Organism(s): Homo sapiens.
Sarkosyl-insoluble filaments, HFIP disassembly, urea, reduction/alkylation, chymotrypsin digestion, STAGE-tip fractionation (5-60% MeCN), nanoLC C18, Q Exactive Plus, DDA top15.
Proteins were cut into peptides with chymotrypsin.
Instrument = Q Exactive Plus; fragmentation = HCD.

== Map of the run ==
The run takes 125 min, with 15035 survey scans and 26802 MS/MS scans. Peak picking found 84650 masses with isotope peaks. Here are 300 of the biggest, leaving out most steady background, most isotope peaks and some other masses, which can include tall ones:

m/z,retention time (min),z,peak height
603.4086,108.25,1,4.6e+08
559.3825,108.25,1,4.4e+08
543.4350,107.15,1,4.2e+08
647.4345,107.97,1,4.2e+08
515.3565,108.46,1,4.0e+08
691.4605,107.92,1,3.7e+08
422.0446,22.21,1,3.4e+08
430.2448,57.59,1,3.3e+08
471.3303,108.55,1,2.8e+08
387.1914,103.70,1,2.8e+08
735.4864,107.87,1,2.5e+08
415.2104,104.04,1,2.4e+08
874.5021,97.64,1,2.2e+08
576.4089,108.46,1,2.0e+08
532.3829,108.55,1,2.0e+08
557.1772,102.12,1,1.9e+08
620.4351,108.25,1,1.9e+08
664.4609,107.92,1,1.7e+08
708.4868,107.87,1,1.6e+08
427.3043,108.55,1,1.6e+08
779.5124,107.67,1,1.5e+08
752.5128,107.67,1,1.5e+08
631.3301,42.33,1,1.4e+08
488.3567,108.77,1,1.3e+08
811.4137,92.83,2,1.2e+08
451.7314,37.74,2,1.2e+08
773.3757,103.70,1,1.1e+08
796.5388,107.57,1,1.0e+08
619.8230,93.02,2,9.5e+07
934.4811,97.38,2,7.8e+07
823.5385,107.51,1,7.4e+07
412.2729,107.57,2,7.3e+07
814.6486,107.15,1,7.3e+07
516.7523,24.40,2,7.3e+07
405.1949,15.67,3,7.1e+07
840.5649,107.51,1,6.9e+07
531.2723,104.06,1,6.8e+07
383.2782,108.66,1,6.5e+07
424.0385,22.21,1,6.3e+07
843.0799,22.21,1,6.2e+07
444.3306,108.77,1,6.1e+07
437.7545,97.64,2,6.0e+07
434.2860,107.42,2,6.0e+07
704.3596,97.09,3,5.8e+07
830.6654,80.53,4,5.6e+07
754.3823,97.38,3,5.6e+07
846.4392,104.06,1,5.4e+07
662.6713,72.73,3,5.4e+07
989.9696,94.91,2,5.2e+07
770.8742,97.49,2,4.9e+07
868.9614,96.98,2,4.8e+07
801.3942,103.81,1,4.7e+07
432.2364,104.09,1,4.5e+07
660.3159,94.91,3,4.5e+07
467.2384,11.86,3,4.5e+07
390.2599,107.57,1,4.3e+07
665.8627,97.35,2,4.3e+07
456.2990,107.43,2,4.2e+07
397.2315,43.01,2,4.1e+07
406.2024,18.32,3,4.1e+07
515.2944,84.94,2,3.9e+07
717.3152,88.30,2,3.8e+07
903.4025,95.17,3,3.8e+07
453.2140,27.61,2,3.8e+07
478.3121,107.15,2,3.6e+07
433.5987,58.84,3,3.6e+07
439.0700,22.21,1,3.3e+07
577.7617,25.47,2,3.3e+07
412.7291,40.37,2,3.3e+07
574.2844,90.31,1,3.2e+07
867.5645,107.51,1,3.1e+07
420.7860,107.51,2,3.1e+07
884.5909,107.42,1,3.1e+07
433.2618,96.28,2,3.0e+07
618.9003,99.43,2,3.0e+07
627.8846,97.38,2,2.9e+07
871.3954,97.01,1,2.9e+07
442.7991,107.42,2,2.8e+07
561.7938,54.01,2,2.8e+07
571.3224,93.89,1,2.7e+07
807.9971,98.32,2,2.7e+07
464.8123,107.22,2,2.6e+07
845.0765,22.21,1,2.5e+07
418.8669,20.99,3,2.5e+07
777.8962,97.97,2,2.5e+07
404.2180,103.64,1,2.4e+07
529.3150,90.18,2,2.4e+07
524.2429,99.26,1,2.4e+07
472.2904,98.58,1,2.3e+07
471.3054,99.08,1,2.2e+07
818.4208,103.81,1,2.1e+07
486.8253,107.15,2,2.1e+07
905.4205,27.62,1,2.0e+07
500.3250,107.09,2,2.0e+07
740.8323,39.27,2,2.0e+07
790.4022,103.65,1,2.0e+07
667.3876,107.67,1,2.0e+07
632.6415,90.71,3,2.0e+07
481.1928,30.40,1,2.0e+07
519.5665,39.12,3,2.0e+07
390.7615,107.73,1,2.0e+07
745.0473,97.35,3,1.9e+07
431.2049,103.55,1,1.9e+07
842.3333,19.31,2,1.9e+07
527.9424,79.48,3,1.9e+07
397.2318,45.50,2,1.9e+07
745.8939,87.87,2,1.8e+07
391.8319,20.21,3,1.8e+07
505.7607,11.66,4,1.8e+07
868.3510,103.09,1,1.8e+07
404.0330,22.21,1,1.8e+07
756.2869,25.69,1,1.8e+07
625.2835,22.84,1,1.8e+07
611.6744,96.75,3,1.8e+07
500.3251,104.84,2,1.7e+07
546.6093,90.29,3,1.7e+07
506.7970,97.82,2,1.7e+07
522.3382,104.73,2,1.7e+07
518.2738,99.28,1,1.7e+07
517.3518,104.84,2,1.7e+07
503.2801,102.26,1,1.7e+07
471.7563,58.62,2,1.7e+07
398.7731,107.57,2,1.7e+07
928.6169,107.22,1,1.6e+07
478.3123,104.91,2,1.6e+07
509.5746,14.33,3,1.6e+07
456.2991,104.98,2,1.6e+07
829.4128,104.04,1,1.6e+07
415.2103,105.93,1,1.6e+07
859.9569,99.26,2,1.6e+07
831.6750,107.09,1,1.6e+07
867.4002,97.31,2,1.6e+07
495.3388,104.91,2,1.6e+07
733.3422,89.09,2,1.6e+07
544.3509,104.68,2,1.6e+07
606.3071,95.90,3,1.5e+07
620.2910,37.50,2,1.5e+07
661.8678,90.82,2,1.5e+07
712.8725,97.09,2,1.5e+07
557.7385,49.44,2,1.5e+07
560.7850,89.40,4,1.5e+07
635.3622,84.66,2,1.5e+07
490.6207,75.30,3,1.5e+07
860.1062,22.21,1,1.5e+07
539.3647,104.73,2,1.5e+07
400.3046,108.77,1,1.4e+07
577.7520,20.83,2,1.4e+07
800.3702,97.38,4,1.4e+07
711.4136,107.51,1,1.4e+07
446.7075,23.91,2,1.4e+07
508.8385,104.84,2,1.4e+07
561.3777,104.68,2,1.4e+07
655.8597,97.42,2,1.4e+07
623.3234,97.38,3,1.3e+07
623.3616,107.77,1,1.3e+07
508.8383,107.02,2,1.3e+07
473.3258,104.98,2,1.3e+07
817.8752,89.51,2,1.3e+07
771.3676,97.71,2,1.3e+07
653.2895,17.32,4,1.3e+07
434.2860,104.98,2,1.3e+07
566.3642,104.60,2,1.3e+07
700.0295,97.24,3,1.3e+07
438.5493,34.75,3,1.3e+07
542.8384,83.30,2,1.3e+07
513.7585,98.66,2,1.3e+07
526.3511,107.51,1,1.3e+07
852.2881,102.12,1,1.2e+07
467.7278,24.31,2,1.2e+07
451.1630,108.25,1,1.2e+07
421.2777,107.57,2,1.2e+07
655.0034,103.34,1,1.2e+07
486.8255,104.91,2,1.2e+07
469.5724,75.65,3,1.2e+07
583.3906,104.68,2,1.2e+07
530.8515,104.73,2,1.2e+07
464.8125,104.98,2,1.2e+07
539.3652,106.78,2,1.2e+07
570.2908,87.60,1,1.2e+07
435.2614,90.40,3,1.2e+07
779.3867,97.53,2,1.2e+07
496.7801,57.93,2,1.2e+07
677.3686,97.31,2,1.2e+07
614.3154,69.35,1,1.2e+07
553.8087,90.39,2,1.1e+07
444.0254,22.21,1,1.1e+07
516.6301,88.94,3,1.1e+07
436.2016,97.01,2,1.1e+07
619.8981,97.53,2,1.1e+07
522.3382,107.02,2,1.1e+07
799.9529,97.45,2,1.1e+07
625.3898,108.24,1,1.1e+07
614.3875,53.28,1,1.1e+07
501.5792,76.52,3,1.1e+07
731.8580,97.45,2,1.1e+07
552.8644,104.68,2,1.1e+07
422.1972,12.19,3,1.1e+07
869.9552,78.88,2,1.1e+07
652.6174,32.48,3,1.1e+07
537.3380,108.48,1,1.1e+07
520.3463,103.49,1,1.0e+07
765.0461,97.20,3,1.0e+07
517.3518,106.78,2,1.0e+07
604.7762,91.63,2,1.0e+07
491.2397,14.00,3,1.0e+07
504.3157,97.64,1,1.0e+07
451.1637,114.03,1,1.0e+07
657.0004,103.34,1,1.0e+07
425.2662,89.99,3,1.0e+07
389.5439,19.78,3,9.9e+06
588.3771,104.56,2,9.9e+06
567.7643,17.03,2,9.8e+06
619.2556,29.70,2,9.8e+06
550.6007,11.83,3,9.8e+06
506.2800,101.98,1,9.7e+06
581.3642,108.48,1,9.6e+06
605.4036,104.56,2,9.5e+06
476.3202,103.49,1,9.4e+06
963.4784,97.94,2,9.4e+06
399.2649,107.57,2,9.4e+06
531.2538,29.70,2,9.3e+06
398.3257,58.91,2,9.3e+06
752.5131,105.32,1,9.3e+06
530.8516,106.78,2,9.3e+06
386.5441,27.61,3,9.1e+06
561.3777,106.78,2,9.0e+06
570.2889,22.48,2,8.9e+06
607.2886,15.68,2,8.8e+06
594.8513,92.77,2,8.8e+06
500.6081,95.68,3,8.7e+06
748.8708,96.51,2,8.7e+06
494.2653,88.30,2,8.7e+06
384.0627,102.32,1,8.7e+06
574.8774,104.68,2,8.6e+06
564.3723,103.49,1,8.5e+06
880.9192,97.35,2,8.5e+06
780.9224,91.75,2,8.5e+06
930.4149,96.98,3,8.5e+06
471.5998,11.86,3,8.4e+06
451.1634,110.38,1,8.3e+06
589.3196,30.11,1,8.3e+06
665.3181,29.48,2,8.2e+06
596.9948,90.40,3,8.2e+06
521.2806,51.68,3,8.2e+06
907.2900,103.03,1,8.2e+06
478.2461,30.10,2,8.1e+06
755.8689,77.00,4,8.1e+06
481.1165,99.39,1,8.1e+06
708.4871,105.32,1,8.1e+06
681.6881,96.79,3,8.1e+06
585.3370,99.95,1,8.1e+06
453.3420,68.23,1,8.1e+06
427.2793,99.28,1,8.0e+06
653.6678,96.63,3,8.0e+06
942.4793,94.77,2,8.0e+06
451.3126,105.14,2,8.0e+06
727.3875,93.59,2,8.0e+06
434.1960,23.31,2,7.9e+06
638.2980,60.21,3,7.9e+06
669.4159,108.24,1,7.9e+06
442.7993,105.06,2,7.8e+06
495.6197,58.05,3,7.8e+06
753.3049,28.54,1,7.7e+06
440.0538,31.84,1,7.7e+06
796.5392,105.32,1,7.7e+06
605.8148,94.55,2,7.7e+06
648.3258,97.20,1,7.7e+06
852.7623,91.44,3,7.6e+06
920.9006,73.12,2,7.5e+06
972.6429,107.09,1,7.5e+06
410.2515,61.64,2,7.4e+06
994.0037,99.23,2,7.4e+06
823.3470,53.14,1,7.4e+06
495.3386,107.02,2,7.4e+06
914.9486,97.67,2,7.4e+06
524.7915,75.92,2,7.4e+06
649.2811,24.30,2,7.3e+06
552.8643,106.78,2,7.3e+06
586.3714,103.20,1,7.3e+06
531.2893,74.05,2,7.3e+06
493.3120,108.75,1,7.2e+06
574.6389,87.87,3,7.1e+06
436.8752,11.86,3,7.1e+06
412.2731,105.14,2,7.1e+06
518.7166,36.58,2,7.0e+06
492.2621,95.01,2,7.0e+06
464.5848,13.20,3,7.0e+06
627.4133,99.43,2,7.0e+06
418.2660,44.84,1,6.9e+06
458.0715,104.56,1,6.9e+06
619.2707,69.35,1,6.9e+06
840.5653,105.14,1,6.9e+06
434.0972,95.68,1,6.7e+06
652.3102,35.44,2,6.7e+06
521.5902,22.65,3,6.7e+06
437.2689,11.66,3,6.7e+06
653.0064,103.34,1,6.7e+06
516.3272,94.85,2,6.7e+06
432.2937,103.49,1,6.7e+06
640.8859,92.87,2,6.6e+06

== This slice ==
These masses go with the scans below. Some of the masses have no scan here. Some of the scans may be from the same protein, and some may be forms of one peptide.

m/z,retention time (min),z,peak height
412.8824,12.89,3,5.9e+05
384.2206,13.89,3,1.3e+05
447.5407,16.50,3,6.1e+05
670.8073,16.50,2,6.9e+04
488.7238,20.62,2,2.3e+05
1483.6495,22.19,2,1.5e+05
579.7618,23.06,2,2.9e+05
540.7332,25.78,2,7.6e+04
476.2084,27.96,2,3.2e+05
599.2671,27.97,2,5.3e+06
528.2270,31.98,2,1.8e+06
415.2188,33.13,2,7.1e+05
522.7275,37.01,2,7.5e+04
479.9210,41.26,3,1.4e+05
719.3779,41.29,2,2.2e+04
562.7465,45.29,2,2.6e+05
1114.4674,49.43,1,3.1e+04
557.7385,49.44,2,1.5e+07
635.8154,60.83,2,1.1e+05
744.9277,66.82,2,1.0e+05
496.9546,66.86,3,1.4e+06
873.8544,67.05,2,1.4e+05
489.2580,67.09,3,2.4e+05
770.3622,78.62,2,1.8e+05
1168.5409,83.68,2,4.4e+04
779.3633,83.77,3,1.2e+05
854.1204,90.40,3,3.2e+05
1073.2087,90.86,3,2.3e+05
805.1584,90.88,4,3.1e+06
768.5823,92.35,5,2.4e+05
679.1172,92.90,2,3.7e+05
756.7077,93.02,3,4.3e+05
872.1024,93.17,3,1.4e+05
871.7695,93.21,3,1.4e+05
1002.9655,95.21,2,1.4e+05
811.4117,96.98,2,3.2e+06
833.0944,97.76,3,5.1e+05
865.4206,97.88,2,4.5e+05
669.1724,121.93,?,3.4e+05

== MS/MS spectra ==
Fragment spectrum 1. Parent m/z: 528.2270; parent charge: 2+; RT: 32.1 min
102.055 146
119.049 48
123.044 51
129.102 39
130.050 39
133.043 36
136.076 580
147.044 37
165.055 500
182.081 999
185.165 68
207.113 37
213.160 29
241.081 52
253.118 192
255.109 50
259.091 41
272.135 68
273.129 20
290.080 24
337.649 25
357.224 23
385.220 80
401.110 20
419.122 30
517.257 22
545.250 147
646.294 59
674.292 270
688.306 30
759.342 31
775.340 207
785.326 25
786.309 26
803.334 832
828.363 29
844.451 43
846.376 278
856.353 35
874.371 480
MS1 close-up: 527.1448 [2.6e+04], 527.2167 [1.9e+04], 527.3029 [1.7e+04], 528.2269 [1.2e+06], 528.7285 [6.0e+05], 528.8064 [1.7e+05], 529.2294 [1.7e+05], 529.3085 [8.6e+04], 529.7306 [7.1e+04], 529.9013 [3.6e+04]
Leading candidate: DRIC[Carbamidomethyl]EEAY
Confidence: 99%
Assignments: [(182.081, "y1"), (253.118, "y2"), (272.135, "b2"), (385.220, "b3"), (545.250, "b4"), (273.129, "b4²⁺"), (674.292, "b5"), (337.649, "b5²⁺"), (803.334, "b6"), (874.371, "b7"), (255.109, "b2-NH3"), (785.326, "b6-H2O"), (786.309, "b6-NH3"), (357.224, "a3"), (517.257, "a4"), (646.294, "a5"), (775.340, "a6"), (846.376, "a7"), (241.081, "int(EE-H2O)"), (259.091, "int(EE)"), (290.080, "int(C[Carbamidomethyl]E)"), (401.110, "int(C[Carbamidomethyl]EE-H2O)"), (419.122, "int(C[Carbamidomethyl]EE)"), (102.055, "E immonium"), (133.043, "C(cam) immonium"), (136.076, "Y immonium")]

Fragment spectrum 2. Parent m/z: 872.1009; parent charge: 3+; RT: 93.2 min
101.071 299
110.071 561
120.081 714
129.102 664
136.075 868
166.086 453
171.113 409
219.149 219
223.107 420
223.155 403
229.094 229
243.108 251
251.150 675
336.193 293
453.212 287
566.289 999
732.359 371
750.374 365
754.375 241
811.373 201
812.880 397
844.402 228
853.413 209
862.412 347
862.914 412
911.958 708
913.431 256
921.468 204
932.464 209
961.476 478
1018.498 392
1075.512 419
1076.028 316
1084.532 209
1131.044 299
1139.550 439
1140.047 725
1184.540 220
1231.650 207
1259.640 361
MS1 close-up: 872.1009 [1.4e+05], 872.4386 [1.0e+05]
Leading candidate: HLSDLPSYTTN[Deamidated]GTVHVVVNNQIGF with an M+1 precursor
Confidence: 90%
Assignments: [(166.086, "y1"), (223.107, "y2"), (336.193, "y3"), (932.464, "y17²⁺"), (251.150, "b2"), (453.212, "b4"), (566.289, "b5"), (750.374, "b7"), (913.431, "b8"), (812.880, "b15²⁺"), (862.412, "b16²⁺"), (911.958, "b17²⁺"), (961.476, "b18²⁺"), (1018.498, "b19²⁺"), (1075.512, "b20²⁺"), (1139.550, "b21²⁺"), (732.359, "b7-H2O"), (853.413, "b16-H2O²⁺"), (1131.044, "b21-NH3²⁺"), (223.155, "a2"), (171.113, "int(IG)"), (229.094, "int(NN)"), (243.108, "int(NQ)"), (101.071, "Q immonium"), (110.071, "H immonium"), (120.081, "F immonium"), (136.075, "Y immonium"), (862.914, "b16²⁺ isotope"), (1140.047, "b21²⁺ isotope")]

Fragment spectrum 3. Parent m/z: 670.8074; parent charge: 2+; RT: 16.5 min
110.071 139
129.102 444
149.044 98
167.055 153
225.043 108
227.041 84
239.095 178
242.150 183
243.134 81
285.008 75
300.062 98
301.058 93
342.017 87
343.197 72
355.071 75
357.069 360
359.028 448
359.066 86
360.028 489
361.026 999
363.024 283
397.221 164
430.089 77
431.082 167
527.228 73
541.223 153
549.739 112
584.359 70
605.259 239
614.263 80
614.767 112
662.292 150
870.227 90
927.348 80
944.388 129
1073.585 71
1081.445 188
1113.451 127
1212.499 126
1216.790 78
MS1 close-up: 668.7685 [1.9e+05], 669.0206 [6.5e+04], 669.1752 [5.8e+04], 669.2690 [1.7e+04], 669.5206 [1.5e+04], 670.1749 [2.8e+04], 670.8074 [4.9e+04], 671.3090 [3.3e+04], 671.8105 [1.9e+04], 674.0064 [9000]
Leading candidate: KVDNDENEHQL
Confidence: 99%
Assignments: [(397.221, "y3"), (1113.451, "y9"), (1212.499, "y10"), (343.197, "b3"), (944.388, "b8"), (1081.445, "b9"), (541.223, "b9²⁺"), (605.259, "b10²⁺"), (242.150, "y2-H2O"), (243.134, "y2-NH3"), (927.348, "b8-NH3"), (662.292, "precursor-NH3²⁺"), (110.071, "H immonium")]

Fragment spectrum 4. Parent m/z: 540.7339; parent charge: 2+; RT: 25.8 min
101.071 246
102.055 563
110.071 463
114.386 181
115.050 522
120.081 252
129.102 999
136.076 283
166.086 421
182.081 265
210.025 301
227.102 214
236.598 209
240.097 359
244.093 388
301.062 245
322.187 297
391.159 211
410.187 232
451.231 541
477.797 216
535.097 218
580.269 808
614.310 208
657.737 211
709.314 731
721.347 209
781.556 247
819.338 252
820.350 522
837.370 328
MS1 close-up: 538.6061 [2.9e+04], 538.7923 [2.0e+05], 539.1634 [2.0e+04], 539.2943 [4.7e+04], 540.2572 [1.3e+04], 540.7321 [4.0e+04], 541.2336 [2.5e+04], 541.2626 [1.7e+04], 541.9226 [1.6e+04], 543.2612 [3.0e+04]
Leading candidate: GGEQEEERF
Confidence: 99%
Assignments: [(166.086, "y1"), (322.187, "y2"), (451.231, "y3"), (580.269, "y4"), (709.314, "y5"), (837.370, "y6"), (115.050, "b2"), (244.093, "b3"), (820.350, "y6-NH3"), (410.187, "y6-H2O²⁺"), (101.071, "Q immonium"), (102.055, "E immonium"), (120.081, "F immonium")]

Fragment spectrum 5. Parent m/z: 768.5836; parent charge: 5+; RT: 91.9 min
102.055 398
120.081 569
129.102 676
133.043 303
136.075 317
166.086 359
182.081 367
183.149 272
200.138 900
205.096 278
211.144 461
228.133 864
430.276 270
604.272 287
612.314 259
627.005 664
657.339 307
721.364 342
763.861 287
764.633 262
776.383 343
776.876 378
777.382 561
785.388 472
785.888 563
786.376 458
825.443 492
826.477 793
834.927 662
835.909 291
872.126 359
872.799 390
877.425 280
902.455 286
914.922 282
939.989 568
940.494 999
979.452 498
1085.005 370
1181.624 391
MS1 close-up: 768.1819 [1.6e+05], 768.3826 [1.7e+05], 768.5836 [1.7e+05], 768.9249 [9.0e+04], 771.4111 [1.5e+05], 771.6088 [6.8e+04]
Leading candidate: NLDFNPPHVHGIDDVTGEPLVQQEDDKPEAVAARL with an M+3 precursor
Confidence: 90%
Assignments: [(430.276, "y4"), (826.477, "y8"), (657.339, "y12²⁺"), (721.364, "y13²⁺"), (785.388, "y14²⁺"), (834.927, "y15²⁺"), (939.989, "y17²⁺"), (627.005, "y17³⁺"), (228.133, "b2"), (604.272, "b5"), (786.376, "b14²⁺"), (835.909, "b15²⁺"), (914.922, "b17²⁺"), (979.452, "b18²⁺"), (776.383, "y14-H2O²⁺"), (776.876, "y14-NH3²⁺"), (877.425, "b16-H2O²⁺"), (200.138, "a2"), (183.149, "int(PL-CO)"), (211.144, "int(PL)"), (102.055, "E immonium"), (120.081, "F immonium"), (777.382, "y14-NH3²⁺ isotope"), (785.888, "y14²⁺ isotope"), (940.494, "y17²⁺ isotope")]

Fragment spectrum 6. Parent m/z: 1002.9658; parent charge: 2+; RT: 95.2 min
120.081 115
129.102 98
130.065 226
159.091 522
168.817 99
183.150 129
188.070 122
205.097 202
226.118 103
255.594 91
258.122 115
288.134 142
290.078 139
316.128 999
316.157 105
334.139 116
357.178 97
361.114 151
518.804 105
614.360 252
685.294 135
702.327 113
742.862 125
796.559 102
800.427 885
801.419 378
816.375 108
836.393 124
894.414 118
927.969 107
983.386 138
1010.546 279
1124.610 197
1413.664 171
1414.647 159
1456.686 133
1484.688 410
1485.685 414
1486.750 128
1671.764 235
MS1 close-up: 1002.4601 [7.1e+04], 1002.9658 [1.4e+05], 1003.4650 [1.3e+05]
Leading candidate: RTLGSVGEPINC[Carbamidomethyl]EAWEW with an M+1 precursor
Confidence: 98%
Assignments: [(205.097, "y1"), (334.139, "y2"), (614.360, "b6"), (800.427, "b8"), (1010.546, "b10"), (1124.610, "b11"), (1413.664, "b13"), (1484.688, "b14"), (742.862, "b14²⁺"), (316.128, "y2-H2O"), (258.122, "int(AW)"), (290.078, "int(C[Carbamidomethyl]E)"), (361.114, "int(C[Carbamidomethyl]EA)"), (685.294, "int(PINC[Carbamidomethyl]EA)"), (159.091, "W immonium"), (1485.685, "b14 isotope")]

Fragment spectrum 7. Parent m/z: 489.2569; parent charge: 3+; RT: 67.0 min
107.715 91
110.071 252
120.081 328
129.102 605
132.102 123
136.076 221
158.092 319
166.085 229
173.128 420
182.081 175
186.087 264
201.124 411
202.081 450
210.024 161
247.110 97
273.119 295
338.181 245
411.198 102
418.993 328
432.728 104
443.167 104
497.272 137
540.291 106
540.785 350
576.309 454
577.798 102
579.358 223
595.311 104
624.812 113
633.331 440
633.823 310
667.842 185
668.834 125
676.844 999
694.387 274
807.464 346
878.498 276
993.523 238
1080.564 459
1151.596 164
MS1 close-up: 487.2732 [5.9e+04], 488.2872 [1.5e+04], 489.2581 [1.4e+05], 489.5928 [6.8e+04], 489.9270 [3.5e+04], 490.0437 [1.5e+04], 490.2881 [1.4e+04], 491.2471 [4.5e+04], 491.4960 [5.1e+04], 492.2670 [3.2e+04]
Leading candidate: ISNASDALDKIRY
Confidence: 99%
Assignments: [(182.081, "y1"), (338.181, "y2"), (579.358, "y4"), (694.387, "y5"), (807.464, "y6"), (878.498, "y7"), (993.523, "y8"), (497.272, "y8²⁺"), (1080.564, "y9"), (540.785, "y9²⁺"), (1151.596, "y10"), (576.309, "y10²⁺"), (633.331, "y11²⁺"), (676.844, "y12²⁺"), (201.124, "b2"), (624.812, "y11-NH3²⁺"), (667.842, "y12-H2O²⁺"), (173.128, "a2"), (158.092, "int(NA-CO)"), (186.087, "int(NA)"), (202.081, "int(SN)"), (273.119, "int(SNA)"), (136.076, "Y immonium")]

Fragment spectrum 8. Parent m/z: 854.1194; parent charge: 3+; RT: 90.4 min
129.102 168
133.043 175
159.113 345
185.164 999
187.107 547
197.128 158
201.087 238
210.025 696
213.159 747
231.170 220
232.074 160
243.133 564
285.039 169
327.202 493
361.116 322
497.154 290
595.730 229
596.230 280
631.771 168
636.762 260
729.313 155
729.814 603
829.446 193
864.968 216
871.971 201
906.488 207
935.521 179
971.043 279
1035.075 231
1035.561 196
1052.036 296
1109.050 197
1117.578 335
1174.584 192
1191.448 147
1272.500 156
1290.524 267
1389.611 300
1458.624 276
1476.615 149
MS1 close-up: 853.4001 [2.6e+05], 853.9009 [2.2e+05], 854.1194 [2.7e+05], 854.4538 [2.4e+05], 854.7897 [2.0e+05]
Leading candidate: VINPSGGLISKGHPLGATGLAQC[Carbamidomethyl]AEL
Confidence: 60%
Runners-up: another sequence or form (confidence 40%)
Assignments: [(1117.578, "y23²⁺"), (1174.584, "y24²⁺"), (213.159, "b2"), (327.202, "b3"), (935.521, "b20²⁺"), (971.043, "b21²⁺"), (1035.075, "b22²⁺"), (243.133, "y2-H2O"), (1109.050, "y23-NH3²⁺"), (185.164, "a2"), (361.116, "int(C[Carbamidomethyl]AE)"), (133.043, "C(cam) immonium")]

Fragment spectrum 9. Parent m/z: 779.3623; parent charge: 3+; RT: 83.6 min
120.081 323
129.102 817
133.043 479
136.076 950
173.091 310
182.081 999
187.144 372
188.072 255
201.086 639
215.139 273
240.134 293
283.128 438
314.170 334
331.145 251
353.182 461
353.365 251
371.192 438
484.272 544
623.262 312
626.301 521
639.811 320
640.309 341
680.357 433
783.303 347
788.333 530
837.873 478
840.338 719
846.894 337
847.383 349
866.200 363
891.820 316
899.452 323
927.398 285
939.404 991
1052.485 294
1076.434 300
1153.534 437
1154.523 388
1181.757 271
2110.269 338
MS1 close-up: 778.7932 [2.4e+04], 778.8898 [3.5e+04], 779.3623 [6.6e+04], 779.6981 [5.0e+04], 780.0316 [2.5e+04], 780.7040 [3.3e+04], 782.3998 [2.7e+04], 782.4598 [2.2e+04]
Leading candidate: EALGLC[Carbamidomethyl]PEGQGATLVDRGDNTY
Confidence: 99%
Assignments: [(182.081, "y1"), (283.128, "y2"), (840.338, "y7"), (939.404, "y8"), (1052.485, "y9"), (1153.534, "y10"), (846.894, "y16²⁺"), (201.086, "b2"), (314.170, "b3"), (371.192, "b4"), (484.272, "b5"), (837.873, "y16-H2O²⁺"), (353.182, "b4-H2O"), (626.301, "b6-H2O"), (173.091, "a2"), (187.144, "int(TL-CO)"), (215.139, "int(TL)"), (331.145, "int(GLC[Carbamidomethyl])"), (133.043, "C(cam) immonium"), (136.076, "Y immonium")]

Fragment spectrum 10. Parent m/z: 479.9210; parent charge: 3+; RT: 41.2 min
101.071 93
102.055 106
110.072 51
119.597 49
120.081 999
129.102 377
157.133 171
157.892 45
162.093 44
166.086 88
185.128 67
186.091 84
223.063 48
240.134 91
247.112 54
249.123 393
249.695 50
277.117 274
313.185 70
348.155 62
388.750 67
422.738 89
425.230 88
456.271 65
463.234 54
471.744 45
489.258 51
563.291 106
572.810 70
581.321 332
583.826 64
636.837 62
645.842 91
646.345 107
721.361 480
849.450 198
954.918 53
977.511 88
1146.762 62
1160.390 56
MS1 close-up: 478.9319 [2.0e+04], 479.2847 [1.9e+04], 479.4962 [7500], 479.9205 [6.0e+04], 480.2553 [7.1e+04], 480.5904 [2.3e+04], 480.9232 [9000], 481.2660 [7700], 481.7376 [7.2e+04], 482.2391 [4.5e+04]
Leading candidate: FEAIQKGTGARPY
Confidence: 99%
Assignments: [(563.291, "y5"), (721.361, "y7"), (849.450, "y8"), (425.230, "y8²⁺"), (977.511, "y9"), (489.258, "y9²⁺"), (581.321, "y11²⁺"), (645.842, "y12²⁺"), (277.117, "b2"), (348.155, "b3"), (572.810, "y11-NH3²⁺"), (636.837, "y12-H2O²⁺"), (249.123, "a2"), (157.133, "int(AI-CO)"), (185.128, "int(AI)"), (313.185, "int(AIQ)"), (101.071, "Q immonium"), (102.055, "E immonium"), (120.081, "F immonium"), (646.345, "y12²⁺ isotope")]

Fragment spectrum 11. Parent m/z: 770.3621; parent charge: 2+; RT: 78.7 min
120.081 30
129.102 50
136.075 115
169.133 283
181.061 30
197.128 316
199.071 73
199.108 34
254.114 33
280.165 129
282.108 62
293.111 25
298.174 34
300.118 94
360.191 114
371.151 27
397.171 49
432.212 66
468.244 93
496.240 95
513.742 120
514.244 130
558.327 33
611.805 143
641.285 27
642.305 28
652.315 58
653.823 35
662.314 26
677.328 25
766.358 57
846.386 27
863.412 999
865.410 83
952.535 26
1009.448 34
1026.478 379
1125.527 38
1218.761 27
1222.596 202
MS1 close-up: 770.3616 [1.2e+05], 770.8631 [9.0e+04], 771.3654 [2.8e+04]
Leading candidate: ESTPVYPNAGRYW
Confidence: 99%
Assignments: [(652.315, "y5"), (766.358, "y6"), (863.412, "y7"), (432.212, "y7²⁺"), (1026.478, "y8"), (513.742, "y8²⁺"), (1125.527, "y9"), (1222.596, "y10"), (611.805, "y10²⁺"), (514.244, "b5"), (677.328, "b6"), (846.386, "y7-NH3"), (1009.448, "y8-NH3"), (653.823, "y11-NH3²⁺"), (199.071, "b2-H2O"), (300.118, "b3-H2O"), (397.171, "b4-H2O"), (496.240, "b5-H2O"), (169.133, "int(PV-CO)"), (197.128, "int(PV)"), (199.108, "int(TP)"), (280.165, "int(TPV-H2O)"), (298.174, "int(TPV)"), (360.191, "int(PVY)"), (136.075, "Y immonium")]

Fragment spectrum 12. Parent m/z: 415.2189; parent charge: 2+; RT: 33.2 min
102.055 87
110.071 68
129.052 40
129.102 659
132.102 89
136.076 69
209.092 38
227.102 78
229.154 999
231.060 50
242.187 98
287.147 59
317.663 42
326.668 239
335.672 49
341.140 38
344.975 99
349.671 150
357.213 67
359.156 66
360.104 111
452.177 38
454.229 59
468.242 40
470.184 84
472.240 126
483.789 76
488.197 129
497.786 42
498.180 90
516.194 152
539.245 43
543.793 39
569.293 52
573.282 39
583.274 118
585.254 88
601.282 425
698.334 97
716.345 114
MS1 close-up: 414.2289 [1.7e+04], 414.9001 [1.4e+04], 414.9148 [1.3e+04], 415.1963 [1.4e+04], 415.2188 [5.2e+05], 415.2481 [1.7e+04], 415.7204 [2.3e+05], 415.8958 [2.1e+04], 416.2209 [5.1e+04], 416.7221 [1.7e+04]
Leading candidate: LKDDEPL
Confidence: 95%
Assignments: [(132.102, "y1"), (229.154, "y2"), (716.345, "y6"), (242.187, "b2"), (357.213, "b3"), (472.240, "b4"), (601.282, "b5"), (698.334, "b6"), (349.671, "b6²⁺"), (454.229, "b4-H2O"), (583.274, "b5-H2O"), (209.092, "int(EP-H2O)"), (227.102, "int(EP)"), (231.060, "int(DD)"), (359.156, "int(KDD)"), (360.104, "int(DDE)"), (488.197, "int(KDDE)"), (102.055, "E immonium")]

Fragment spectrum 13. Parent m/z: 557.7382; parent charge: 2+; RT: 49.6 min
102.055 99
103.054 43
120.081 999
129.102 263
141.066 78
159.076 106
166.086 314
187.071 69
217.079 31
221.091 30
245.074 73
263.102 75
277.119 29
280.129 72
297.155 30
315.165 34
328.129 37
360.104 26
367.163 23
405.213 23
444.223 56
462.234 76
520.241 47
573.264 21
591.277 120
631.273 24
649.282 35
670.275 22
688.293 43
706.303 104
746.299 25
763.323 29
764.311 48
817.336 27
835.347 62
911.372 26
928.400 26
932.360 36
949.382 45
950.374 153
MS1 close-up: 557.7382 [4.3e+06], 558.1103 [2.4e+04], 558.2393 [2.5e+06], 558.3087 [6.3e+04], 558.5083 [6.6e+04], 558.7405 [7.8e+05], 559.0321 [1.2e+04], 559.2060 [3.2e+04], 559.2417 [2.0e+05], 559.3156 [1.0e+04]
Leading candidate: GEKFEDENF
Confidence: 99%
Assignments: [(166.086, "y1"), (280.129, "y2"), (928.400, "y7"), (187.071, "b2"), (315.165, "b3"), (462.234, "b4"), (591.277, "b5"), (706.303, "b6"), (835.347, "b7"), (949.382, "b8"), (263.102, "y2-NH3"), (911.372, "y7-NH3"), (297.155, "b3-H2O"), (444.223, "b4-H2O"), (573.264, "b5-H2O"), (688.293, "b6-H2O"), (817.336, "b7-H2O"), (932.360, "b8-NH3"), (159.076, "a2"), (277.119, "int(FE)"), (405.213, "int(EKF)"), (520.241, "int(KFED)"), (102.055, "E immonium"), (120.081, "F immonium")]

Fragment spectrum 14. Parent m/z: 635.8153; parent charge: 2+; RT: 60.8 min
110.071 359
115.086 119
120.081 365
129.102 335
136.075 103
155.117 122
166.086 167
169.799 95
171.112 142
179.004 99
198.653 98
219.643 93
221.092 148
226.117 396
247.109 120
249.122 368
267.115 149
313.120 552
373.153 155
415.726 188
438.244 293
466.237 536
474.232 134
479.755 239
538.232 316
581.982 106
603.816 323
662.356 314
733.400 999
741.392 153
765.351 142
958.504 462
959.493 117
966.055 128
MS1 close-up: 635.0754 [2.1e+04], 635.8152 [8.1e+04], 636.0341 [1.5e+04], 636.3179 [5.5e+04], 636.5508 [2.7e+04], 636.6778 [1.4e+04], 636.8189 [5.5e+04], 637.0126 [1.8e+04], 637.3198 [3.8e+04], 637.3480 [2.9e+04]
Leading candidate: GLSAHPVAPQM[Oxidation]F
Confidence: 99%
Assignments: [(166.086, "y1"), (313.120, "y2"), (538.232, "y4"), (171.112, "b2"), (466.237, "b5"), (662.356, "b7"), (733.400, "b8"), (415.726, "b9²⁺"), (958.504, "b10"), (479.755, "b10²⁺"), (249.122, "y2-CH4SO"), (474.232, "y4-CH4SO"), (741.392, "y7-CH4SO"), (438.244, "a5"), (603.816, "precursor-CH4SO²⁺"), (226.117, "int(PQ)"), (373.153, "int(PQM[Oxidation])"), (110.071, "H immonium"), (120.081, "F immonium")]

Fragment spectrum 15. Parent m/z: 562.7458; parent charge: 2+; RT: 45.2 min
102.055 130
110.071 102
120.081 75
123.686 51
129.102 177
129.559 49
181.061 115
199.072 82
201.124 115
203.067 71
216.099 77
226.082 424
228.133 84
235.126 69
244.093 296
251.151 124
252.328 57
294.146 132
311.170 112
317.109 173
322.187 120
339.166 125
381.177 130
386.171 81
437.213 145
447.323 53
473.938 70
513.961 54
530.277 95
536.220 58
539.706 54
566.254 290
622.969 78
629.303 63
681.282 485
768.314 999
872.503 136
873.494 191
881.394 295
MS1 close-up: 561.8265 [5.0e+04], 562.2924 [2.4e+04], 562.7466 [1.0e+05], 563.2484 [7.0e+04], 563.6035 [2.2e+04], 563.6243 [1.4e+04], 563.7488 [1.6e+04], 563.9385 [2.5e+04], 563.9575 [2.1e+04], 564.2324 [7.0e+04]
Leading candidate: ENLSDEDRF
Confidence: 99%
Assignments: [(322.187, "y2"), (437.213, "y3"), (566.254, "y4"), (681.282, "y5"), (768.314, "y6"), (881.394, "y7"), (244.093, "b2"), (226.082, "b2-H2O"), (339.166, "b3-H2O"), (102.055, "a1"), (216.099, "a2"), (201.124, "int(LS)"), (203.067, "int(SD)"), (228.133, "int(NL)"), (120.081, "F immonium")]

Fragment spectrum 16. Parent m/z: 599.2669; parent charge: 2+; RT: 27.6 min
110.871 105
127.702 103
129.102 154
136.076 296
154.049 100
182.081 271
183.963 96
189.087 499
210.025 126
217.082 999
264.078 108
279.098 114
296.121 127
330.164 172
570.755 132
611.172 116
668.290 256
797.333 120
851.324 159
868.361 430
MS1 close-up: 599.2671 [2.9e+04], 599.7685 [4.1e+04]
Leading candidate: SELAEDKENY
Confidence: 99%
Assignments: [(182.081, "y1"), (296.121, "y2"), (668.290, "y5"), (797.333, "y6"), (868.361, "y7"), (217.082, "b2"), (330.164, "b3"), (279.098, "y2-NH3"), (189.087, "a2"), (136.076, "Y immonium")]

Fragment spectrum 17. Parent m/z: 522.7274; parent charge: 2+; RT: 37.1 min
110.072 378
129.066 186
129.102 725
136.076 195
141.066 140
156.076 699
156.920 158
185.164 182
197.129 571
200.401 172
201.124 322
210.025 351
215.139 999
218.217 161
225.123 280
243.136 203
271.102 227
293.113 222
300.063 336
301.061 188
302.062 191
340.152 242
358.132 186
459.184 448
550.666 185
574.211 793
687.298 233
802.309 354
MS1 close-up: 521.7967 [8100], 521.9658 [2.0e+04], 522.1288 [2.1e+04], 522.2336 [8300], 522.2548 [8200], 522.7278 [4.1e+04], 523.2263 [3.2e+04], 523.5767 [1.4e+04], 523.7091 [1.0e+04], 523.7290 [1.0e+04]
Leading candidate: EIDLDTSDH
Confidence: 99%
Assignments: [(156.076, "y1"), (271.102, "y2"), (358.132, "y3"), (459.184, "y4"), (574.211, "y5"), (687.298, "y6"), (802.309, "y7"), (243.136, "b2"), (225.123, "b2-H2O"), (340.152, "b3-H2O"), (215.139, "a2"), (110.072, "H immonium")]

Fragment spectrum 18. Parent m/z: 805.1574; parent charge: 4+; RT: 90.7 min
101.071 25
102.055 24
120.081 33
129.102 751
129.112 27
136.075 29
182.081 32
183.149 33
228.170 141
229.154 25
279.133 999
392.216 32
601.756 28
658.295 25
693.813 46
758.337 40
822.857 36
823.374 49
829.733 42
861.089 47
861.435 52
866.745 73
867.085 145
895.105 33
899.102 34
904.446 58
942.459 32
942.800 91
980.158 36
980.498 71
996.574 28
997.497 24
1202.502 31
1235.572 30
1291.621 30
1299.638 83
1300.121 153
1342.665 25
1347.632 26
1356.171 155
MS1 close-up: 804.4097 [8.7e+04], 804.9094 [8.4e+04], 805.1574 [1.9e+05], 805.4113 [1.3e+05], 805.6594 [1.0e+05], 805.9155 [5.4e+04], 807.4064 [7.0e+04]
Leading candidate: VKPGAENSRDYPDLAEEAGKKALADAQIPY with an M+1 precursor
Confidence: 50%
Runners-up: VKPGAEN[Deamidated]SRDYPDLAEEAGKKALADAQIPY (confidence 5%); another sequence or form (confidence 45%)
Deamidation and a 13C precursor both add about 1 Da.
Assignments (first sequence): [(182.081, "y1"), (279.133, "y2"), (392.216, "y3"), (228.170, "b2"), (980.158, "b28³⁺"), (101.071, "Q immonium"), (102.055, "E immonium"), (129.112, "R immonium"), (136.075, "Y immonium"), (980.498, "b28³⁺ isotope")]

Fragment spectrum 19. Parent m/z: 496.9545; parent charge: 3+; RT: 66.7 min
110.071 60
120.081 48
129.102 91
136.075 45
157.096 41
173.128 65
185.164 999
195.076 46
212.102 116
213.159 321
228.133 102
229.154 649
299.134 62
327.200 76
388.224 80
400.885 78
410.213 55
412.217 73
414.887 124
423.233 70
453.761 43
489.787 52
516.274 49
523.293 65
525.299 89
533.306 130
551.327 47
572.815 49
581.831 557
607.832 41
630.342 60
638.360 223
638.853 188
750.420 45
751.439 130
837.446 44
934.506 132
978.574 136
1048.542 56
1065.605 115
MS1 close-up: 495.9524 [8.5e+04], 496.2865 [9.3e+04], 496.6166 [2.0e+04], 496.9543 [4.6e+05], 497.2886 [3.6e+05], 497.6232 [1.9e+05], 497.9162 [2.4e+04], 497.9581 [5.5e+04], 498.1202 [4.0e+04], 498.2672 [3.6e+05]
Leading candidate: VINPSGGLISKGHPL
Confidence: 99%
Assignments: [(229.154, "y2"), (423.233, "y4"), (551.327, "y5"), (638.360, "y6"), (751.439, "y7"), (978.574, "y10"), (489.787, "y10²⁺"), (1065.605, "y11"), (533.306, "y11²⁺"), (581.831, "y12²⁺"), (388.224, "y12³⁺"), (638.853, "y13²⁺"), (213.159, "b2"), (327.200, "b3"), (630.342, "y13-NH3²⁺"), (525.299, "b11-NH3²⁺"), (185.164, "a2"), (212.102, "int(NP)"), (228.133, "int(IN)"), (299.134, "int(NPS)"), (410.213, "int(SKGH)"), (412.217, "int(INPS)"), (110.071, "H immonium")]

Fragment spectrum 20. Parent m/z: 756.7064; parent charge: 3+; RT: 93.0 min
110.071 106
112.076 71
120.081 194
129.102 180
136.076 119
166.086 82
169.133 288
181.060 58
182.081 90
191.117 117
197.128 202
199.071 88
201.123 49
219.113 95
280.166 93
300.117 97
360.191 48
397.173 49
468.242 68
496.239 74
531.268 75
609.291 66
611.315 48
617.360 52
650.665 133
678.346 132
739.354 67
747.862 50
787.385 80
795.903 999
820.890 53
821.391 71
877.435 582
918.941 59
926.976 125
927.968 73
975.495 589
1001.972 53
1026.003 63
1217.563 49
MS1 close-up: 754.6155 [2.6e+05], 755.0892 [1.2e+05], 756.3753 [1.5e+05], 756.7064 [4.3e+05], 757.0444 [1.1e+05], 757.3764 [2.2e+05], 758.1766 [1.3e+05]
Leading candidate: ESTPVYPNAGRYWETVERL with an M+1 precursor
Confidence: 90%
Assignments: [(617.360, "y5"), (795.903, "y13²⁺"), (877.435, "y14²⁺"), (926.976, "y15²⁺"), (975.495, "y16²⁺"), (650.665, "y16³⁺"), (787.385, "y13-NH3²⁺"), (199.071, "b2-H2O"), (300.117, "b3-H2O"), (397.173, "b4-H2O"), (496.239, "b5-H2O"), (169.133, "int(PV-CO)"), (197.128, "int(PV)"), (201.123, "int(TV)"), (360.191, "int(PVY)"), (136.076, "Y immonium")]

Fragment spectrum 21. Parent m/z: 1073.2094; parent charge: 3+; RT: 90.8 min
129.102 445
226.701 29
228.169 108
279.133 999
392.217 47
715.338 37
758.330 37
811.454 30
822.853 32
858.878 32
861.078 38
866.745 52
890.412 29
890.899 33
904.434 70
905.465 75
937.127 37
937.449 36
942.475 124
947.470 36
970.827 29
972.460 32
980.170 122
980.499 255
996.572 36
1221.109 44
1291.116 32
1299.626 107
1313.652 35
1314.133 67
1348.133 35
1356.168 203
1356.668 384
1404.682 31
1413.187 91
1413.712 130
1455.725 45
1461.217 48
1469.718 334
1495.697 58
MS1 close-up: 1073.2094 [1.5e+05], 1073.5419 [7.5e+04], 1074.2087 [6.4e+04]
Leading candidate: VKPGAENSRDYPDLAEEAGKKALADAQIPY with an M+1 precursor
Confidence: 55%
Runners-up: another sequence or form (confidence 45%)
Assignments: [(279.133, "y2"), (392.217, "y3"), (228.169, "b2"), (715.338, "b13²⁺"), (1313.652, "b25²⁺"), (1413.187, "b27²⁺"), (1404.682, "b27-NH3²⁺"), (1461.217, "b28-NH3²⁺")]

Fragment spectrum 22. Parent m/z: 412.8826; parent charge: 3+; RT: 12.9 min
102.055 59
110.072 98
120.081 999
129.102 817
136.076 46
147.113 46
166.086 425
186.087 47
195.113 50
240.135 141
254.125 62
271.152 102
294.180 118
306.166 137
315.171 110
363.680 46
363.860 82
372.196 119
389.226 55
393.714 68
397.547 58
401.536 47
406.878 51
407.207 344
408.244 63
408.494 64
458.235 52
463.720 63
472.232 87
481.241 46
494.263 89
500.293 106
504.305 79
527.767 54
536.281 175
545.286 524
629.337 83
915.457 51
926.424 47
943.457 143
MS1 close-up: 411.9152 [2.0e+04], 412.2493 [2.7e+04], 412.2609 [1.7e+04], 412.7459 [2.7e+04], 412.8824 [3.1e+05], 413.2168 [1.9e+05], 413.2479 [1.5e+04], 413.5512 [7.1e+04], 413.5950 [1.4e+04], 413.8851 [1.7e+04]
Leading candidate: NRTKENAEKF
Confidence: 99%
Assignments: [(166.086, "y1"), (294.180, "y2"), (494.263, "y4"), (271.152, "b2"), (372.196, "b3"), (500.293, "b4"), (629.337, "b5"), (315.171, "b5²⁺"), (943.457, "b8"), (472.232, "b8²⁺"), (536.281, "b9²⁺"), (254.125, "b2-NH3"), (306.166, "b5-H2O²⁺"), (363.680, "b6-NH3²⁺"), (926.424, "b8-NH3"), (463.720, "b8-NH3²⁺"), (527.767, "b9-NH3²⁺"), (915.457, "a8"), (406.878, "precursor-H2O³⁺"), (407.207, "precursor-NH3³⁺"), (186.087, "int(NA)"), (102.055, "E immonium"), (120.081, "F immonium")]

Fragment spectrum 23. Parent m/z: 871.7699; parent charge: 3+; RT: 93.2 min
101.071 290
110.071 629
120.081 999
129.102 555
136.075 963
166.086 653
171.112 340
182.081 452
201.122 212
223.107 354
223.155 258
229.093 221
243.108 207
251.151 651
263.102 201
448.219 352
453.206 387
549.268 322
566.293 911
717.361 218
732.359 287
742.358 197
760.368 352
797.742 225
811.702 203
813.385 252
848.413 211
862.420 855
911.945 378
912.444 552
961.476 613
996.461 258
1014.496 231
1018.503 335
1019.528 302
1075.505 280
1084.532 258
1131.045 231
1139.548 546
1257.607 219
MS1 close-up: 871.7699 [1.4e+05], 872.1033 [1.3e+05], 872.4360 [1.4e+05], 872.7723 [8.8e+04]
Leading candidate: HLSDLPSYTTN[Deamidated]GTVHVVVNNQIGF
Confidence: 80%
Runners-up: another sequence or form (confidence 20%)
Assignments: [(166.086, "y1"), (223.107, "y2"), (251.151, "b2"), (453.206, "b4"), (566.293, "b5"), (1014.496, "b9"), (862.420, "b16²⁺"), (911.945, "b17²⁺"), (961.476, "b18²⁺"), (1018.503, "b19²⁺"), (1139.548, "b21²⁺"), (732.359, "b7-H2O"), (448.219, "b8-H2O²⁺"), (996.461, "b9-H2O"), (549.268, "b10-H2O²⁺"), (1131.045, "b21-NH3²⁺"), (223.155, "a2"), (171.112, "int(IG)"), (201.122, "int(LS)"), (229.093, "int(NN)"), (243.108, "int(NQ)"), (101.071, "Q immonium"), (110.071, "H immonium"), (120.081, "F immonium"), (136.075, "Y immonium"), (912.444, "b17²⁺ isotope")]

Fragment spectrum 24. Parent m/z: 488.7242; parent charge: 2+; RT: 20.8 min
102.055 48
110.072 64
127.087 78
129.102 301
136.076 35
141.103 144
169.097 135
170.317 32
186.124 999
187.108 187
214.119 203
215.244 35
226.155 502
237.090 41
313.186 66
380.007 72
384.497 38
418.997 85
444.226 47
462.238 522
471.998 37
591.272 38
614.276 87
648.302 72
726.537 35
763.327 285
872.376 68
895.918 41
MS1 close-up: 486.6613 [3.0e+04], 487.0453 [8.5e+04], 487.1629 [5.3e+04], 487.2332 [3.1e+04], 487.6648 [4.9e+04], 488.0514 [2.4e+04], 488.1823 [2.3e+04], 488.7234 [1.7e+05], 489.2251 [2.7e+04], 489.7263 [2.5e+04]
Leading candidate: NVDGEPKSM
Confidence: 99%
Assignments: [(237.090, "y2"), (462.238, "y4"), (648.302, "y6"), (763.327, "y7"), (214.119, "b2"), (444.226, "y4-H2O"), (186.124, "a2"), (226.155, "int(PK)"), (313.186, "int(PKS)"), (102.055, "E immonium")]

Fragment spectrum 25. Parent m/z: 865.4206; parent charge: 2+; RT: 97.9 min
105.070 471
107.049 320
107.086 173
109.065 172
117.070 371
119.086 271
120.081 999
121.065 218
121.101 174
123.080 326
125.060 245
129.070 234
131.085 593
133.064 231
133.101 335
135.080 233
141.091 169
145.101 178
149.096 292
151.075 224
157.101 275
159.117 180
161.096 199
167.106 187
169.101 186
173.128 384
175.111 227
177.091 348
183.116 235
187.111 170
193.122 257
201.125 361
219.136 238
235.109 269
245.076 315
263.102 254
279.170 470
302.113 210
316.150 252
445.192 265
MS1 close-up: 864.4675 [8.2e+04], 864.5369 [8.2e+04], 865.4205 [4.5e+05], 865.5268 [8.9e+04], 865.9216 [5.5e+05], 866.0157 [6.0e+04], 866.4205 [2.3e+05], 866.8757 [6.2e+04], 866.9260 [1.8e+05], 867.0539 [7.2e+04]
Leading candidate: SLDEVMASKEVFDFL
Confidence: 90%
Assignments: [(279.170, "y2"), (201.125, "b2"), (316.150, "b3"), (445.192, "b4"), (183.116, "b2-H2O"), (173.128, "a2"), (120.081, "F immonium")]

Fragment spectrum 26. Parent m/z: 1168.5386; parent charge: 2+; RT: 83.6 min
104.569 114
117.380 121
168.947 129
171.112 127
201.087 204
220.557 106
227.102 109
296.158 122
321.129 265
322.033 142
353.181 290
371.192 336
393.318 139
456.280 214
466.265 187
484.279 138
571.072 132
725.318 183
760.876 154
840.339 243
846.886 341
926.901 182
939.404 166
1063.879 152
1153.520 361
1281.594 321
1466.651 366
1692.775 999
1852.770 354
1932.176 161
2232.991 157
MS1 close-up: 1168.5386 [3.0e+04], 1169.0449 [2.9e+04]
Same neutral mass as scan 9, in a different charge state and at about the same time. Recurring here: that scan's b2, b4, b5, y7, y8, y10 and y16²⁺.
Leading candidate: EALGLC[Carbamidomethyl]PEGQGATLVDRGDNTY
Confidence: 90%
Assignments: [(725.318, "y6"), (840.339, "y7"), (939.404, "y8"), (1153.520, "y10"), (1281.594, "y12"), (1466.651, "y14"), (1692.775, "y16"), (846.886, "y16²⁺"), (1852.770, "y17"), (926.901, "y17²⁺"), (201.087, "b2"), (371.192, "b4"), (484.279, "b5"), (296.158, "b3-H2O"), (353.181, "b4-H2O"), (466.265, "b5-H2O"), (456.280, "a5"), (171.112, "int(LG)"), (227.102, "int(PE)")]

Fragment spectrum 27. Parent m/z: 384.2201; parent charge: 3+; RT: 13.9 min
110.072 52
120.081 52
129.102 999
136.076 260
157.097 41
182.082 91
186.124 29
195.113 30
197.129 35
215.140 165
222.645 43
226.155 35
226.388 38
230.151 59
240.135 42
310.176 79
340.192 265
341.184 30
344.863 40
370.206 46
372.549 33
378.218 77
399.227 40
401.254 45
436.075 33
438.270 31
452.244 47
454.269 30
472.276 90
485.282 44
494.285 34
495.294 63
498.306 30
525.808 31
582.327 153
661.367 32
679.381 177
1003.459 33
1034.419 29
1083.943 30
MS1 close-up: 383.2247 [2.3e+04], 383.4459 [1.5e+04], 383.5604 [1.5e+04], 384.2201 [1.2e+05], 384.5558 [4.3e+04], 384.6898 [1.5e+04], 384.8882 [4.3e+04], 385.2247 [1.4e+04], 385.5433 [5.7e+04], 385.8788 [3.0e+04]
Leading candidate: TKELPSGKKY
Confidence: 99%
Assignments: [(182.082, "y1"), (310.176, "y2"), (438.270, "y3"), (495.294, "y4"), (582.327, "y5"), (679.381, "y6"), (340.192, "y6²⁺"), (230.151, "b2"), (472.276, "b4"), (485.282, "b9²⁺"), (661.367, "y6-H2O"), (452.244, "y8-H2O²⁺"), (341.184, "b3-H2O"), (454.269, "b4-H2O"), (378.218, "precursor-H2O³⁺"), (186.124, "int(GK)"), (370.206, "int(PSGK)"), (401.254, "int(SGKK)"), (498.306, "int(PSGKK)"), (136.076, "Y immonium")]

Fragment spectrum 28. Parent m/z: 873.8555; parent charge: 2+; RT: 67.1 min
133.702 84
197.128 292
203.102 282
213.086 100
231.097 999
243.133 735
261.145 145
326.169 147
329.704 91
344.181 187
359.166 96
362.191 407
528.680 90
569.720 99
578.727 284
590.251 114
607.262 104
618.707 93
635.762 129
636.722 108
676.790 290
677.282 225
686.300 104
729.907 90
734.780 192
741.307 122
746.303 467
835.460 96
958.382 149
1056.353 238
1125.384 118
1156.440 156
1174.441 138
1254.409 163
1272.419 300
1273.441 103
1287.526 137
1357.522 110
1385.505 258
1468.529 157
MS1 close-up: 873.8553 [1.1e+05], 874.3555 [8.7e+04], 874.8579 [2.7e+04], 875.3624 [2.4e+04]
Leading candidate: SDRSGSSS[Phospho]PDSEITEL
Confidence: 98%
Assignments: [(261.145, "y2"), (362.191, "y3"), (359.166, "b3"), (590.251, "b6"), (677.282, "b7"), (1056.353, "b10"), (528.680, "b10²⁺"), (1272.419, "b12"), (636.722, "b12²⁺"), (1385.505, "b13"), (243.133, "y2-H2O"), (344.181, "y3-H2O"), (746.303, "b8-H3PO4"), (958.382, "b10-H3PO4"), (1125.384, "b11-H2O"), (1174.441, "b12-H3PO4"), (1254.409, "b12-H2O"), (1287.526, "b13-H3PO4"), (734.780, "b14-H2O²⁺"), (1357.522, "a13"), (203.102, "int(TE-CO)"), (213.086, "int(PD)"), (231.097, "int(TE)")]

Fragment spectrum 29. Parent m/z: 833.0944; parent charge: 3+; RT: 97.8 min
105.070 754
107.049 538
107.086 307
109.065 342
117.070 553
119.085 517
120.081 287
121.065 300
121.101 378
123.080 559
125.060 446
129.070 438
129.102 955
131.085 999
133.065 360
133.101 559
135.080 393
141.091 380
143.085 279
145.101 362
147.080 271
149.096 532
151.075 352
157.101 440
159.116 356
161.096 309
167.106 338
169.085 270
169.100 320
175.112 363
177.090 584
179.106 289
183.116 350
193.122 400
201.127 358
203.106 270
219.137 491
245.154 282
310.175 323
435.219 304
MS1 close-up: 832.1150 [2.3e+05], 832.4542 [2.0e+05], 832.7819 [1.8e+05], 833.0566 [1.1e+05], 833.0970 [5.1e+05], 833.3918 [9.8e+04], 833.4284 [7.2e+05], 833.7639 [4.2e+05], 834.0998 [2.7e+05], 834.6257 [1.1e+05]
Leading candidate: ADKLIAEGTVTLQEFEEEIAKY
Confidence: 60%
Runners-up: another sequence or form (confidence 40%)
Assignments: [(310.175, "y2"), (147.080, "y2-NH3²⁺"), (120.081, "F immonium")]

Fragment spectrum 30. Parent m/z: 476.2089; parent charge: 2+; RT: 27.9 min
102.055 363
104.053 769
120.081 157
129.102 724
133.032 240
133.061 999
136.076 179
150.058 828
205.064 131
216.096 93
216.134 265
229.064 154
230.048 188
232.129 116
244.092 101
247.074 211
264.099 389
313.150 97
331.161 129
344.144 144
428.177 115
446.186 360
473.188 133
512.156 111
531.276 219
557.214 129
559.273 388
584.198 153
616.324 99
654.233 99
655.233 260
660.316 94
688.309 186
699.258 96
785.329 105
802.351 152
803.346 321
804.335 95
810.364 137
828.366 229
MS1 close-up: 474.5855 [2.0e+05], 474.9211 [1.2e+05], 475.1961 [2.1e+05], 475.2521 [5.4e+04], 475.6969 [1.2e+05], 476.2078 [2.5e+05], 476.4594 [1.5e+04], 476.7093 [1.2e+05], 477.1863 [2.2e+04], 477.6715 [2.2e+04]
Leading candidate: SKDDIENM
Confidence: 99%
Assignments: [(150.058, "y1"), (264.099, "y2"), (216.134, "b2"), (331.161, "b3"), (446.186, "b4"), (559.273, "b5"), (688.309, "b6"), (802.351, "b7"), (247.074, "y2-NH3"), (313.150, "b3-H2O"), (428.177, "b4-H2O"), (785.329, "b7-NH3"), (531.276, "a5"), (660.316, "a6"), (216.096, "int(EN-CO)"), (244.092, "int(EN)"), (344.144, "int(DDI)"), (473.188, "int(DDIE)"), (102.055, "E immonium"), (104.053, "M immonium")]

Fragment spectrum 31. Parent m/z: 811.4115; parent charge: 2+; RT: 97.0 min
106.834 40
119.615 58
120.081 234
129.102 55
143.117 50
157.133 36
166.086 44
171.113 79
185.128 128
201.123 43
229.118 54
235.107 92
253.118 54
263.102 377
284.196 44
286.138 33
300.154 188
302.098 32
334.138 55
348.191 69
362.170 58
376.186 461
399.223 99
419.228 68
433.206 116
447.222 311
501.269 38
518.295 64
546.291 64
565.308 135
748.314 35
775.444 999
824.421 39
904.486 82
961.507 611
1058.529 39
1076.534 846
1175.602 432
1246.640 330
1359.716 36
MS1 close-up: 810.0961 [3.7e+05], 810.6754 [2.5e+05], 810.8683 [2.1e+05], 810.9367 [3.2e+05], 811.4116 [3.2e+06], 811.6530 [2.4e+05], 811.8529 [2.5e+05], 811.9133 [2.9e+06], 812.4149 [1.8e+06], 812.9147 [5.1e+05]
Leading candidate: FDIAVDGEPLGRVSF
Confidence: 99%
Assignments: [(166.086, "y1"), (253.118, "y2"), (565.308, "y5"), (775.444, "y7"), (904.486, "y8"), (961.507, "y9"), (1076.534, "y10"), (1175.602, "y11"), (1246.640, "y12"), (1359.716, "y13"), (263.102, "b2"), (376.186, "b3"), (447.222, "b4"), (546.291, "b5"), (1058.529, "y10-H2O"), (235.107, "a2"), (348.191, "a3"), (419.228, "a4"), (518.295, "a5"), (143.117, "int(AV-CO)"), (157.133, "int(IA-CO)"), (171.113, "int(AV)"), (185.128, "int(IA)"), (201.123, "int(DI-CO)"), (229.118, "int(DI)"), (284.196, "int(IAV)"), (286.138, "int(AVD)"), (300.154, "int(DIA)"), (302.098, "int(DGE)"), (399.223, "int(DIAV)"), (120.081, "F immonium")]

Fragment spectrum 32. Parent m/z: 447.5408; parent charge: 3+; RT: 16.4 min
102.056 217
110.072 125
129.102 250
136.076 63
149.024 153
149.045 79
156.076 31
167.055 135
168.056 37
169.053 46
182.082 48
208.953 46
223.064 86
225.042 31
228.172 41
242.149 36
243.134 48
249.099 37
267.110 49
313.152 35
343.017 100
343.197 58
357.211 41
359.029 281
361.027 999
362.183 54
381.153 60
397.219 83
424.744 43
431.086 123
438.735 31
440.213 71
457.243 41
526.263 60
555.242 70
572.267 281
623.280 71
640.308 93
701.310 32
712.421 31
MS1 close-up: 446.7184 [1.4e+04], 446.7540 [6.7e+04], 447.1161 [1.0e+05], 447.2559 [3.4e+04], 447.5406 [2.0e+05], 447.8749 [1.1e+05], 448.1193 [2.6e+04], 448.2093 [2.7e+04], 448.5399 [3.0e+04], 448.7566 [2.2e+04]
Leading candidate: KVDNDENEHQL
Confidence: 99%
Assignments: [(397.219, "y3"), (526.263, "y4"), (640.308, "y5"), (228.172, "b2"), (343.197, "b3"), (457.243, "b4"), (572.267, "b5"), (701.310, "b6"), (242.149, "y2-H2O"), (243.134, "y2-NH3"), (623.280, "y5-NH3"), (440.213, "b4-NH3"), (555.242, "b5-NH3"), (381.153, "int(NEH)"), (102.056, "E immonium"), (110.072, "H immonium")]

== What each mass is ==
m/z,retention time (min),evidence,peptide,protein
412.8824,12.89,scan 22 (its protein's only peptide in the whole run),NRTKENAEKF,CRYM (rests on one peptide)
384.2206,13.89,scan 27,TKELPSGKKY,PRDX6
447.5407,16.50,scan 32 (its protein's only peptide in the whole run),KVDNDENEHQL,NPM1 (rests on one peptide)
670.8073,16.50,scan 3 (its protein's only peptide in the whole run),KVDNDENEHQL,NPM1 (rests on one peptide)
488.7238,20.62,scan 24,NVDGEPKSM,OGDHL
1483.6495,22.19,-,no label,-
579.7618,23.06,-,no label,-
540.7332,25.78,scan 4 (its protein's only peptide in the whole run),GGEQEEERF,NUDC (rests on one peptide)
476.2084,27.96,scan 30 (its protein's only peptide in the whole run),SKDDIENM,HSPA9 (rests on one peptide)
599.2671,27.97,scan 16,SELAEDKENY,HSP90AB1
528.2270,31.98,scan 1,DRIC[Carbamidomethyl]EEAY,OGDHL
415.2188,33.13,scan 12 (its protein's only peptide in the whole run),LKDDEPL,NFASC (rests on one peptide)
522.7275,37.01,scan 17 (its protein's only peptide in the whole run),EIDLDTSDH,PFKM (rests on one peptide)
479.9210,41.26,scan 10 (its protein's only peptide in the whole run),FEAIQKGTGARPY,AARS1 (rests on one peptide)
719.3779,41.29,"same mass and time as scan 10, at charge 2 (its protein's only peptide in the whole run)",FEAIQKGTGARPY,AARS1 (rests on one peptide)
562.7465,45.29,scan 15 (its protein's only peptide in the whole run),ENLSDEDRF,FMNL2 (rests on one peptide)
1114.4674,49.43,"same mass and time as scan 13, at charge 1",GEKFEDENF,PPIA (or a close relative)
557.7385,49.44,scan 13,GEKFEDENF,PPIA (or a close relative)
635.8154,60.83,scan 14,GLSAHPVAPQM[Oxidation]F,SCP2
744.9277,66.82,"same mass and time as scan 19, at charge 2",VINPSGGLISKGHPL,SCP2
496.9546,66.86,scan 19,VINPSGGLISKGHPL,SCP2
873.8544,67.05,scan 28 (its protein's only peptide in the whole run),SDRSGSSS[Phospho]PDSEITEL,CTPS1 (rests on one peptide)
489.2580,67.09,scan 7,ISNASDALDKIRY,HSP90AB1 (or a close relative)
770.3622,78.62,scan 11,ESTPVYPNAGRYW,ACSS1
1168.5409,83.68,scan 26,EALGLC[Carbamidomethyl]PEGQGATLVDRGDNTY,SCP2
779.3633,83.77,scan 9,EALGLC[Carbamidomethyl]PEGQGATLVDRGDNTY,SCP2
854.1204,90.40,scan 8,VINPSGGLISKGHPLGATGLAQC[Carbamidomethyl]AEL (uncertain),"SCP2, if the peptide is right"
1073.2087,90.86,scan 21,VKPGAENSRDYPDLAEEAGKKALADAQIPY with an M+1 precursor (uncertain),"SCP2, if the peptide is right"
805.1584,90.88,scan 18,VKPGAENSRDYPDLAEEAGKKALADAQIPY with an M+1 precursor (uncertain),"SCP2, if the peptide is right"
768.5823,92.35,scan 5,NLDFNPPHVHGIDDVTGEPLVQQEDDKPEAVAARL with an M+3 precursor,AK4
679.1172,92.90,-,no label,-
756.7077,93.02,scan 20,ESTPVYPNAGRYWETVERL with an M+1 precursor,ACSS1
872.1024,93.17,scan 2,HLSDLPSYTTN[Deamidated]GTVHVVVNNQIGF with an M+1 precursor,OGDHL
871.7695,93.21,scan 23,HLSDLPSYTTN[Deamidated]GTVHVVVNNQIGF (uncertain),"OGDHL, if the peptide is right"
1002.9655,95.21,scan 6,RTLGSVGEPINC[Carbamidomethyl]EAWEW with an M+1 precursor,ACSS1
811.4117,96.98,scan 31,FDIAVDGEPLGRVSF,PPIA
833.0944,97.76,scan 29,ADKLIAEGTVTLQEFEEEIAKY (uncertain),"OGDHL, if the peptide is right"
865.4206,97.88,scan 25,SLDEVMASKEVFDFL,SCP2
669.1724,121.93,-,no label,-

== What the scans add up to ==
- Scans 1, 2 and 24: 3 peptides of 2-oxoglutarate dehydrogenase-like, mitochondrial (OGDHL, Q9ULD0). These scans cover residues 412-435, 550-557 and 581-589 of its 1010 residues. Scans 23 and 29 may belong here too.
- Scans 6, 11 and 20: 3 peptides of Acetyl-coenzyme A synthetase 2-like, mitochondrial (ACSS1, Q9NUB1). These scans cover residues 361-379 and 411-427 of its 689 residues.
- Scans 7 and 16: 2 peptides of Heat shock protein HSP 90-beta (HSP90AB1, P08238). These scans cover residues 44-56 and 417-426 of its 724 residues. 1 of the peptides could also come from a close relative.
- Scans 9, 14, 19, 25 and 26: 4 peptides of Sterol carrier protein 2 (SCP2, P22307). These scans cover residues 152-163, 205-219, 317-338 and 343-357 of its 547 residues. Scans 8, 18 and 21 may belong here too.
- Scans 13 and 31: 2 peptides of Peptidyl-prolyl cis-trans isomerase A (PPIA, P62937). These scans cover residues 8-22 and 80-88 of its 165 residues. 1 of the peptides could also come from a close relative.